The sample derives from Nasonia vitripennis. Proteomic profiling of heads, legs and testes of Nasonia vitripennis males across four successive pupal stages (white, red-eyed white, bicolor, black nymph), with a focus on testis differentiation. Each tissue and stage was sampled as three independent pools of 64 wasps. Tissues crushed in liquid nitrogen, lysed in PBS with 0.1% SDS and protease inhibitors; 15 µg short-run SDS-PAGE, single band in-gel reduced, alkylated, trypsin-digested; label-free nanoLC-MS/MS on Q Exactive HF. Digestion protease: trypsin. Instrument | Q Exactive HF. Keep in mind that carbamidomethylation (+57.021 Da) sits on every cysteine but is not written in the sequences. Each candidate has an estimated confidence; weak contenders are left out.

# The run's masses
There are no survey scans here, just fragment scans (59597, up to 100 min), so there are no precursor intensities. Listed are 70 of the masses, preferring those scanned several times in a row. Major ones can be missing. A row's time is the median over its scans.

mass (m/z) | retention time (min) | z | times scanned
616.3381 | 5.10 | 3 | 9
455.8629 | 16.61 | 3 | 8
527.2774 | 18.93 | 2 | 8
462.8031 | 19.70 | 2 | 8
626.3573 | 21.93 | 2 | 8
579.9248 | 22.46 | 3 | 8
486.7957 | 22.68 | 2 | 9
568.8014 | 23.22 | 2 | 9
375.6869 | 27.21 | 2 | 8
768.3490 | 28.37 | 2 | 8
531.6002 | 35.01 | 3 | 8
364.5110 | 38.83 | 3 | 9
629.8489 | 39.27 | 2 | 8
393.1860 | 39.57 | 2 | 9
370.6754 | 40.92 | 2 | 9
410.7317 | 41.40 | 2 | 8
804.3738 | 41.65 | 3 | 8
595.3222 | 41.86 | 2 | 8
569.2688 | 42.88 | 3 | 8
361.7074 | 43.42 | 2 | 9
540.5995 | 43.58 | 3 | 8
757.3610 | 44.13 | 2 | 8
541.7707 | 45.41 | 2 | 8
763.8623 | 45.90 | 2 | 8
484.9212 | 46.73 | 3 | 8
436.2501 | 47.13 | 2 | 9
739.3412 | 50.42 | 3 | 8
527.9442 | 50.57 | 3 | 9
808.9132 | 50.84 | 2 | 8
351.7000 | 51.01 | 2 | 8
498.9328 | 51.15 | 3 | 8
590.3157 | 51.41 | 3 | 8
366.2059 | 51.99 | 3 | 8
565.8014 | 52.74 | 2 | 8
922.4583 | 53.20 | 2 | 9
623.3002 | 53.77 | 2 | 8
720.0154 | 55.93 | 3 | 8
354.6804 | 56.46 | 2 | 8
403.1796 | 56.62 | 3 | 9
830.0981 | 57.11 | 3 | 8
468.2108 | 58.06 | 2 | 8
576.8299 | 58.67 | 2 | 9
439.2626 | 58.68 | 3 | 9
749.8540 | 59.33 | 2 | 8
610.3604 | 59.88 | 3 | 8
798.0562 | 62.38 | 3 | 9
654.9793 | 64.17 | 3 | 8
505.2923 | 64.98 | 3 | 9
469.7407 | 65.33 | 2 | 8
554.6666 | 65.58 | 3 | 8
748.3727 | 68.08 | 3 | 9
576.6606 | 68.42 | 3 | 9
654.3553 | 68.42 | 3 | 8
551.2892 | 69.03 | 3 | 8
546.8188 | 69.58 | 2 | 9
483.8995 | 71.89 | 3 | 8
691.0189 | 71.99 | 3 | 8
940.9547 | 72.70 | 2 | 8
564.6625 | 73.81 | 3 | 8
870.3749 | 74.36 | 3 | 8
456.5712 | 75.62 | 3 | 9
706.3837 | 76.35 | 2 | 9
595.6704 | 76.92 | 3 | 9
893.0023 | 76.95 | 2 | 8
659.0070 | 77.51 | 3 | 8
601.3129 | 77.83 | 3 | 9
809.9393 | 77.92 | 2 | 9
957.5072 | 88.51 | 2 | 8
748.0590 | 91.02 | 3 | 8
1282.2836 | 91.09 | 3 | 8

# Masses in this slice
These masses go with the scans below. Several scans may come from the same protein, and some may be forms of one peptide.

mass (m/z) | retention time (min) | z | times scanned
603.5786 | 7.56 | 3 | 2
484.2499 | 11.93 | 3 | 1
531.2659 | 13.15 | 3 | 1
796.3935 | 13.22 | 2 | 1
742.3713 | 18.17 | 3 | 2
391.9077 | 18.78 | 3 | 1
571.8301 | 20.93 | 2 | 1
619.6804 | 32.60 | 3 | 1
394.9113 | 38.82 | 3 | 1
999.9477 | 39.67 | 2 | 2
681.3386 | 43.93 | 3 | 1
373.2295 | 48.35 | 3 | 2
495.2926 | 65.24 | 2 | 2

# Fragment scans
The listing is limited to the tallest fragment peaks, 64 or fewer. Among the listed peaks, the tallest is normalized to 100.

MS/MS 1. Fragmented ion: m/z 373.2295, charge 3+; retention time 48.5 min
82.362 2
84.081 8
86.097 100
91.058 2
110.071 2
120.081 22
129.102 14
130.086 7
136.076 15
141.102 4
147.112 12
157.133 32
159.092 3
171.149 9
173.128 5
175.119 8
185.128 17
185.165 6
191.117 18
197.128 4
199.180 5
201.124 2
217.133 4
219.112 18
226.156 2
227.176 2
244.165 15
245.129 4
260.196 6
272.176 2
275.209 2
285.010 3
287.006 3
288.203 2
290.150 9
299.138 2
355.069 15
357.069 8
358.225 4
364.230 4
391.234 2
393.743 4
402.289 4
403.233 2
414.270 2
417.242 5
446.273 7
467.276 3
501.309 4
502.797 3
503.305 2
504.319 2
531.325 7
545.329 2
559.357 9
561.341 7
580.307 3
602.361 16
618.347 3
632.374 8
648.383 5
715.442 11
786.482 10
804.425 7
Sequence: IAFALAEVRK
Conf.: 99%
From: K Homology domain-containing protein (A0A7M7GHG5)
Annotated peaks: imm K-NH3 = 84.081 | imm L/I = 86.097 | imm F = 120.081 | y1-H2O = 129.102 | y1-NH3 = 130.086 | y1 = 147.112 | a2 = 157.133 | b2 = 185.128 | internal AF-CO = 191.117 | internal AF = 219.112 | internal AFA = 290.150 | y6++ = 358.225 | y7++ = 393.743 | b4 = 403.233 | y8++ = 467.276 | y9++ = 502.797 | y4 = 531.325 | y5 = 602.361 | y6 = 715.442 | y7 = 786.482

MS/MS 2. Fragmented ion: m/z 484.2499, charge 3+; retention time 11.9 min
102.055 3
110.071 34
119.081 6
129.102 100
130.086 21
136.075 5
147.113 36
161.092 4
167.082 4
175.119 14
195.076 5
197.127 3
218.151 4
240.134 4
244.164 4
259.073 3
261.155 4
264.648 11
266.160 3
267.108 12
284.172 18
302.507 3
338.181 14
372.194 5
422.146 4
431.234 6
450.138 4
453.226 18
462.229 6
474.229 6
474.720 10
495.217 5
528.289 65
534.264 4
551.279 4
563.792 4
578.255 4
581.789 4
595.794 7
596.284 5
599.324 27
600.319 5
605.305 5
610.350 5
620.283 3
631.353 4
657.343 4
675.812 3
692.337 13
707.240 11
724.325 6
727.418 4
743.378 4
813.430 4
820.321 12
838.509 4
Sequence: HELDTQKAPNAAR
Conf.: 99%
From: K Homology domain-containing protein (A0A7M7GHG5)
Annotated peaks: imm E = 102.055 | imm H = 110.071 | y1 = 175.119 | y5++ = 264.648 | b2 = 267.108 | y4 = 431.234 | b8-H2O++ = 453.226 | b8++ = 462.229 | b4 = 495.217 | y5 = 528.289 | b5-H2O = 578.255 | y6 = 599.324 | y12++ = 657.343 | b6 = 724.325 | y7 = 727.418

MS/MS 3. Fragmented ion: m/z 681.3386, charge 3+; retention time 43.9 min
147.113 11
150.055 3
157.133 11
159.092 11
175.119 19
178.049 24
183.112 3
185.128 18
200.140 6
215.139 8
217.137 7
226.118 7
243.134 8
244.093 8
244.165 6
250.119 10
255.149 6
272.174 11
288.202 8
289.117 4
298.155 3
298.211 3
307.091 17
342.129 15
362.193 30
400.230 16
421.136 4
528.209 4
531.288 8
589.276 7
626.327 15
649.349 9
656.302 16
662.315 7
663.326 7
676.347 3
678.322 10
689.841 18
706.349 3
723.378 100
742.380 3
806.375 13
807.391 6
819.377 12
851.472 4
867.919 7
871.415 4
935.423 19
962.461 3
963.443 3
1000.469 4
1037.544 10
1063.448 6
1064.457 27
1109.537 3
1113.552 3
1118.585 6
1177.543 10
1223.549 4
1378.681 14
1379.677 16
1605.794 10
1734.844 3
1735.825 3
Sequence: no reliable match

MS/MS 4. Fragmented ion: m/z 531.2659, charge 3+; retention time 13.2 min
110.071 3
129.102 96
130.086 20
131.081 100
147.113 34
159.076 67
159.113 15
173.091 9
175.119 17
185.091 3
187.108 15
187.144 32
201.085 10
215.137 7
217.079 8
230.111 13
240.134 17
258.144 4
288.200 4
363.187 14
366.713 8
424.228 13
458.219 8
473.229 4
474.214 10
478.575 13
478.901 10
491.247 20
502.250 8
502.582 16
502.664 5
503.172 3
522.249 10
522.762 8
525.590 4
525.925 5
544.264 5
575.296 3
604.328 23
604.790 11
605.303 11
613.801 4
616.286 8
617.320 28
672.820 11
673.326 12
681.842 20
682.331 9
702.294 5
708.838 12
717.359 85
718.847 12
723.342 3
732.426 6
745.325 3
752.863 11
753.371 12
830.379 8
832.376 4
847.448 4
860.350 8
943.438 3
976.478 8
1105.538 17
Sequence: SAAEKEEDKIQSEK
Conf.: 99%
From: K Homology domain-containing protein (A0A7M7GHG5)
Annotated peaks: y1-H2O = 129.102 | y1-NH3 = 130.086 | a2 = 131.081 | y1 = 147.113 | b2 = 159.076 | y3-H2O++ = 173.091 | internal AE = 201.085 | b3 = 230.111 | y2-H2O = 258.144 | y3 = 363.187 | y6++ = 366.713 | y7++ = 424.228 | y4-H2O = 473.229 | y4-NH3 = 474.214 | y12+++ = 478.575 | y4 = 491.247 | y13+++ = 502.250 | prec-NH3+++ = 525.590 | prec-NH3+++ M+1 = 525.925 | y9-H2O++ = 544.264 | y5 = 604.328 | b6 = 616.286 | y10++ = 617.320 | y11-NH3++ = 673.326 | y11++ = 681.842 | y12-NH3++ = 708.838 | y12++ = 717.359 | b13++ = 723.342 | y6 = 732.426 | b7 = 745.325 | y13++ = 752.863 | y13++ M+1 = 753.371 | y7 = 847.448 | b8 = 860.350 | y8 = 976.478 | y9 = 1105.538

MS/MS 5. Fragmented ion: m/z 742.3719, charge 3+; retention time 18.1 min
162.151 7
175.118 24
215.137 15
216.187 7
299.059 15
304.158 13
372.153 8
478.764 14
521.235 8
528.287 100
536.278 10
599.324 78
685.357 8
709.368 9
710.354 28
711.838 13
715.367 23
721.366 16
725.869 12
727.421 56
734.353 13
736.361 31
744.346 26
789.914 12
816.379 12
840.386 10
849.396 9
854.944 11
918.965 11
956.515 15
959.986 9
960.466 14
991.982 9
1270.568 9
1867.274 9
Relative to scan 2, this peptide measures about 774.37 Da heavier. Recurring here: that scan's y1, y5, y6 and y7.
Sequence: ELM(ox)QEKHELDTQKAPNAAR
Conf.: 99%
From: K Homology domain-containing protein (A0A7M7GHG5)
Annotated peaks: y1 = 175.118 | a2 = 215.137 | b3-H2O = 372.153 | y9++ = 478.764 | b8++ = 521.235 | y5 = 528.287 | y10++ = 536.278 | y6 = 599.324 | y13++ = 725.869 | y7 = 727.421 | prec-H2O+++ = 736.361 | y14++ = 789.914 | y9 = 956.515 | y17-CH4SO++ = 959.986 | y17++ = 991.982

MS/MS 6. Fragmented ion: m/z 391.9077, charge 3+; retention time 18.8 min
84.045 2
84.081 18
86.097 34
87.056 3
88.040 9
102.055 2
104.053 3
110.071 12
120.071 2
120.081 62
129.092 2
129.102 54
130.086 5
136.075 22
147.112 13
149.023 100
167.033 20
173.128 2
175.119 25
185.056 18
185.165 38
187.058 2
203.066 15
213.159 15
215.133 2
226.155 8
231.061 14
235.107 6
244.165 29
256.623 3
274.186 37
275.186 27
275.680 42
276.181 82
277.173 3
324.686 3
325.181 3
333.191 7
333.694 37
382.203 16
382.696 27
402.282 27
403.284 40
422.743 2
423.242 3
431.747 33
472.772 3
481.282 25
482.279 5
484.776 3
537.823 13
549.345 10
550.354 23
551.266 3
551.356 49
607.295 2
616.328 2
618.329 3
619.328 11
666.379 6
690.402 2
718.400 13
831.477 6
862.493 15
Sequence: VLVPVREHPK
Conf.: 99%
From: K Homology domain-containing protein (A0A7M7GHG5)
Annotated peaks: imm E-H2O = 84.045 | imm K-NH3 = 84.081 | imm L/I = 86.097 | imm E = 102.055 | imm H = 110.071 | y1-H2O = 129.102 | y1-NH3 = 130.086 | y1 = 147.112 | a2 = 185.165 | b2 = 213.159 | y2-H2O = 226.155 | y2 = 244.165 | y5-H2O++ = 324.686 | y7-H2O++ = 422.743 | y7-H2O++ M+1 = 423.242 | y7++ = 431.747 | y8-NH3++ = 472.772 | y8++ = 481.282 | y9++ = 537.823 | internal PVREH = 619.328 | y7 = 862.493

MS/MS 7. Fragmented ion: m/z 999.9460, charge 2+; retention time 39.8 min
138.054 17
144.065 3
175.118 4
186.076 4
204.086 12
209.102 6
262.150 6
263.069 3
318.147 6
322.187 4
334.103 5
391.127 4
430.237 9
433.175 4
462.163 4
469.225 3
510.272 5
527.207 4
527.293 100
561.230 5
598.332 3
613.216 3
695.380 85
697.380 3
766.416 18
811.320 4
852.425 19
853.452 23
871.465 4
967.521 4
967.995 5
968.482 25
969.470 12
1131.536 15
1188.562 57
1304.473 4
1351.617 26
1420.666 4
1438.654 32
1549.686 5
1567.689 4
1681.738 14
Sequence: VAM(ox)DQSYGYDSAPAPPASR
Conf.: 99%
From: K Homology domain-containing protein (A0A7M7GHG5)
Annotated peaks: y1 = 175.118 | y2 = 262.150 | internal M(ox)D = 263.069 | b3 = 318.147 | internal AM(ox)D = 334.103 | internal M(ox)DQ = 391.127 | y4 = 430.237 | b4 = 433.175 | internal AM(ox)DQ = 462.163 | y5-NH3 = 510.272 | y5 = 527.293 | b5 = 561.230 | y6 = 598.332 | y7 = 695.380 | y8 = 766.416 | b7 = 811.320 | y9 = 853.452 | y10 = 968.482 | y11 = 1131.536 | y12 = 1188.562 | y13 = 1351.617 | y14 = 1438.654 | y15-NH3 = 1549.686 | y16 = 1681.738

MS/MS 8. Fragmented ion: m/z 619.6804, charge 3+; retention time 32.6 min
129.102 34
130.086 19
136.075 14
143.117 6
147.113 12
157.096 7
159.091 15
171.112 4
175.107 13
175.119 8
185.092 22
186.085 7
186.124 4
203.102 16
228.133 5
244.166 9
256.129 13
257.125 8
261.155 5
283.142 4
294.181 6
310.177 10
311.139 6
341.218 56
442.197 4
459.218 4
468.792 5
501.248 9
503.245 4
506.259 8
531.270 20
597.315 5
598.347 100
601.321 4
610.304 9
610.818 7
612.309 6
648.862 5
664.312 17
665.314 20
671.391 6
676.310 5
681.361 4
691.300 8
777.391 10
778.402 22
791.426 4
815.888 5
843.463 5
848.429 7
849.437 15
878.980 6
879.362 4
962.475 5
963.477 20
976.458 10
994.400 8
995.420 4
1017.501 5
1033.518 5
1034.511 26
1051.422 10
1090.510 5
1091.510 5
Sequence: GGILRPVSRPGPPGPPM(ox)R
Conf.: 90%
From: K Homology domain-containing protein (A0A7M7GHG5)
Annotated peaks: y1 = 175.119 | b3 = 228.133 | b4 = 341.218 | b9++ = 468.792 | prec-CH4SO+++ = 598.347 | b14++ = 671.391
Likely co-fragmented peptide: TTANAIYCPPK (2+), giving y1 = 147.113 | b2 = 203.102 | y2 = 244.166 | b5 = 459.218 | y4 = 501.248 | y5 = 664.312 | y6 = 777.391 | y7 = 848.429 | y8 = 962.475 | y9 = 1033.518

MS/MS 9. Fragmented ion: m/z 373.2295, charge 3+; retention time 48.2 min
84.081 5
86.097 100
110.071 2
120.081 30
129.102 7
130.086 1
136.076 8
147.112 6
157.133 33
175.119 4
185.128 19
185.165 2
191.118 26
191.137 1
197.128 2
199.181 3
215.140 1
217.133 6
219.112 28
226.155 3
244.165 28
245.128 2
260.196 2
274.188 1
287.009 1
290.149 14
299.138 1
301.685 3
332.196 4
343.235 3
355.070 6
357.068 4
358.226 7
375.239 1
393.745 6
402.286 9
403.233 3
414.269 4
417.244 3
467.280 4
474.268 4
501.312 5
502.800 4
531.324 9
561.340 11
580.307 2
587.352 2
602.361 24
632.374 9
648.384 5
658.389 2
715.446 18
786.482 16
Same precursor as scan 1 and at about the same time. Recurring here: that scan's y4, y5, y6, y6++, y7, y7++, y8++ and y9++.
Sequence: IAFALAEVRK
Conf.: 99%
From: K Homology domain-containing protein (A0A7M7GHG5)
Annotated peaks: imm K-NH3 = 84.081 | imm L/I = 86.097 | imm F = 120.081 | y1-H2O = 129.102 | y1-NH3 = 130.086 | y1 = 147.112 | a2 = 157.133 | b2 = 185.128 | internal AF-CO = 191.118 | internal AF = 219.112 | internal AFA = 290.149 | y5++ = 301.685 | b3 = 332.196 | y6++ = 358.226 | a4 = 375.239 | y7++ = 393.745 | y3 = 402.286 | b4 = 403.233 | y8++ = 467.280 | y9++ = 502.800 | y4 = 531.324 | b6 = 587.352 | y5 = 602.361 | y6 = 715.446 | y7 = 786.482

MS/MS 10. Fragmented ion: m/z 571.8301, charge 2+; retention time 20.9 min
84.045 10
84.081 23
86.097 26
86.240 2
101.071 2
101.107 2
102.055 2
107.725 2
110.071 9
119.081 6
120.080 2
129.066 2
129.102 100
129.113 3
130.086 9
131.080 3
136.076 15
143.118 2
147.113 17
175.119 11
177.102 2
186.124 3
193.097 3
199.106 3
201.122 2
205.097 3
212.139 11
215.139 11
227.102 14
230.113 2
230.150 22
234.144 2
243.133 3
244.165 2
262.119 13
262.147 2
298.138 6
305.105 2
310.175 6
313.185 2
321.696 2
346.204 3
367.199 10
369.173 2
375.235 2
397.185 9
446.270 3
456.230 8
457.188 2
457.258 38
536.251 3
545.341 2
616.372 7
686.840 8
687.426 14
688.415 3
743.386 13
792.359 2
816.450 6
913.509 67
Sequence: TKPEAAVAISR
Conf.: 99%
From: Serine/arginine repetitive matrix protein 1 (A0A7M7T7H7)
Annotated peaks: imm E-H2O = 84.045 | imm K-NH3 = 84.081 | imm L/I = 86.097 | imm K = 101.107 | imm E = 102.055 | imm R = 129.113 | y1 = 175.119 | b2-H2O = 212.139 | b2 = 230.150 | y2 = 262.147 | internal PEA = 298.138 | b3-NH3 = 310.175 | internal AAVA = 313.185 | y3 = 375.235 | y4 = 446.270 | y9++ = 457.258 | y5 = 545.341 | y6 = 616.372 | y8 = 816.450 | y9 = 913.509

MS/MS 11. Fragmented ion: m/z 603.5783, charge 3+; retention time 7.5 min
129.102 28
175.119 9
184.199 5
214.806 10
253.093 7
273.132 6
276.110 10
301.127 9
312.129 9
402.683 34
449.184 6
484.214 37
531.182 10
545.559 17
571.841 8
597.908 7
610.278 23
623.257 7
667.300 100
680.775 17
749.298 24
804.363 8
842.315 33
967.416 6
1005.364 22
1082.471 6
Sequence: SSHHDYDYHGSSSSSR
Conf.: 99%
From: K Homology domain-containing protein (A0A7M7GHG5)
Annotated peaks: y1 = 175.119 | internal HD = 253.093 | internal YH-CO = 273.132 | internal YH = 301.127 | b3 = 312.129 | y8++ = 402.683 | b4 = 449.184 | y9++ = 484.214 | internal HDYD = 531.182 | y14+++ = 545.559 | prec-NH3+++ = 597.908 | y6 = 610.278 | y11++ = 623.257 | y7 = 667.300 | y12++ = 680.775 | y13++ = 749.298 | y8 = 804.363 | b7 = 842.315 | y9 = 967.416 | b8 = 1005.364 | y10 = 1082.471

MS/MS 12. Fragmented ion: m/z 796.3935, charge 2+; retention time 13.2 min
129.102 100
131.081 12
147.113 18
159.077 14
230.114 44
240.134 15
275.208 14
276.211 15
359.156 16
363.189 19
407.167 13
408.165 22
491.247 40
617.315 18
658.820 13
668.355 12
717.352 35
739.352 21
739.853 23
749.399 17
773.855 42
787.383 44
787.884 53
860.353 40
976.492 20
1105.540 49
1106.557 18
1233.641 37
Same neutral mass as scan 4, in a different charge state and at about the same time. Recurring here: that scan's b8, y1, y3, y4, y8, y9, y10++ and y12++.
Sequence: SAAEKEEDKIQSEK
Conf.: 99%
From: K Homology domain-containing protein (A0A7M7GHG5)
Annotated peaks: y1-H2O = 129.102 | a2 = 131.081 | y1 = 147.113 | b2 = 159.077 | b3 = 230.114 | b4 = 359.156 | y3 = 363.189 | y4 = 491.247 | y10++ = 617.315 | b12++ = 658.820 | y12++ = 717.352 | prec-H2O++ = 787.383 | prec-NH3++ = 787.884 | b8 = 860.353 | y8 = 976.492 | y9 = 1105.540 | y10 = 1233.641

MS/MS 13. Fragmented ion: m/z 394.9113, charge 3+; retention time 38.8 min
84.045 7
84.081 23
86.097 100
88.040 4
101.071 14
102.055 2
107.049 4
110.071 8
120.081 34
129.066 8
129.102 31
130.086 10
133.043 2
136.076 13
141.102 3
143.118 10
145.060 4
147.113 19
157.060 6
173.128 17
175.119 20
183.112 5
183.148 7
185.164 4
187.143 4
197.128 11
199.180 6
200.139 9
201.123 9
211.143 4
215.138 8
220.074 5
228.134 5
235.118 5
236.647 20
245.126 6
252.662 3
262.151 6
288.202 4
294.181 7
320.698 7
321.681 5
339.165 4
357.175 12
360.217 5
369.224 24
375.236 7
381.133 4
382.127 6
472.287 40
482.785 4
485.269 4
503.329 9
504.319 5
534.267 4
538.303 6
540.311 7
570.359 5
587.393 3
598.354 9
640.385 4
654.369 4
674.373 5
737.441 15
Sequence: KIPTSALPISR
Conf.: 99%
From: Serine/arginine repetitive matrix protein 1 (A0A7M7T7H7)
Annotated peaks: imm K-NH3 = 84.081 | imm L/I = 86.097 | y1 = 175.119 | y4-NH3++ = 228.134 | y4++ = 236.647 | y2-NH3 = 245.126 | y2 = 262.151 | internal PTSA = 357.175 | y3 = 375.236 | y4 = 472.287 | a6 = 570.359 | b6 = 598.354

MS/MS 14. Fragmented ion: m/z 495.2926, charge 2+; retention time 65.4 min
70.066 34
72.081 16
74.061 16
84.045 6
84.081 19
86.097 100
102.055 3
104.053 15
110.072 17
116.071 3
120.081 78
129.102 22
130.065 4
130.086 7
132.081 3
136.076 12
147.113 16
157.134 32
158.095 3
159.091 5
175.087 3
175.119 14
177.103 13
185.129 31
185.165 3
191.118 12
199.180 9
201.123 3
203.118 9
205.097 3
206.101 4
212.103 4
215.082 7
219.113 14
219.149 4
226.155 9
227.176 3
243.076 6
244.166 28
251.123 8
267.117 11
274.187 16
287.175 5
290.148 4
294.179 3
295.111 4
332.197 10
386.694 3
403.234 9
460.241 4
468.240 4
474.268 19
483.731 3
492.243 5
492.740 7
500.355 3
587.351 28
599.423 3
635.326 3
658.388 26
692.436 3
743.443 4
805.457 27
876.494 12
Relative to scan 1, this peptide measures about 128.10 Da lighter. Shared peaks include scan 1's b2 and b4. Moved by the same mass, divided by the ion's charge: scan 1's y5 to 474.268 (y4 here), y6++ to 294.179 (y5++ here), y7 to 658.388 (y6 here).
Sequence: IAFALAEVR
Conf.: 99%
From: K Homology domain-containing protein (A0A7M7GHG5)
Annotated peaks: imm V = 72.081 | imm E-H2O = 84.045 | imm L/I = 86.097 | imm E = 102.055 | imm F = 120.081 | a2 = 157.134 | y1 = 175.119 | b2 = 185.129 | internal AF-CO = 191.118 | internal AF = 219.113 | y2 = 274.187 | internal AFA = 290.148 | y5++ = 294.179 | b3 = 332.197 | b4 = 403.234 | y4 = 474.268 | b6 = 587.351 | y6 = 658.388 | y7 = 805.457 | y8 = 876.494

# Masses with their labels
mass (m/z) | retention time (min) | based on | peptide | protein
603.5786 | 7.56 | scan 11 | SSHHDYDYHGSSSSSR | K Homology domain-containing protein (A0A7M7GHG5)
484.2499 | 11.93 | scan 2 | HELDTQKAPNAAR | K Homology domain-containing protein (A0A7M7GHG5)
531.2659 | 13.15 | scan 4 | SAAEKEEDKIQSEK | K Homology domain-containing protein (A0A7M7GHG5)
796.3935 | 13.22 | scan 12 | SAAEKEEDKIQSEK | K Homology domain-containing protein (A0A7M7GHG5)
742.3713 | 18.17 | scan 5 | ELM(ox)QEKHELDTQKAPNAAR | K Homology domain-containing protein (A0A7M7GHG5)
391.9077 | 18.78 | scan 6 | VLVPVREHPK | K Homology domain-containing protein (A0A7M7GHG5)
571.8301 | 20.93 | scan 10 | TKPEAAVAISR | Serine/arginine repetitive matrix protein 1 (A0A7M7T7H7)
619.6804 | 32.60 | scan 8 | GGILRPVSRPGPPGPPM(ox)R | K Homology domain-containing protein (A0A7M7GHG5)
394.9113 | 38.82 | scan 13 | KIPTSALPISR | Serine/arginine repetitive matrix protein 1 (A0A7M7T7H7)
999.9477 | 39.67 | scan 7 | VAM(ox)DQSYGYDSAPAPPASR | K Homology domain-containing protein (A0A7M7GHG5)
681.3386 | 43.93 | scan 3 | unlabelled | -
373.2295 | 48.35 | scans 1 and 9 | IAFALAEVRK | K Homology domain-containing protein (A0A7M7GHG5)
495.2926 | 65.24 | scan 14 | IAFALAEVR | K Homology domain-containing protein (A0A7M7GHG5)

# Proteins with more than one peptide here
- Scans 1, 2, 4, 5, 6, 7, 8, 9, 11, 12 and 14: 9 peptides of K Homology domain-containing protein (A0A7M7GHG5). These scans cover residues 17-30, 37-55, 91-100, 175-184, 219-236 and 273-307 of its 432 residues.
- Scans 10 and 13: 2 peptides of Serine/arginine repetitive matrix protein 1 (A0A7M7T7H7). These scans cover residues 250-260 and 931-941 of its 1343 residues.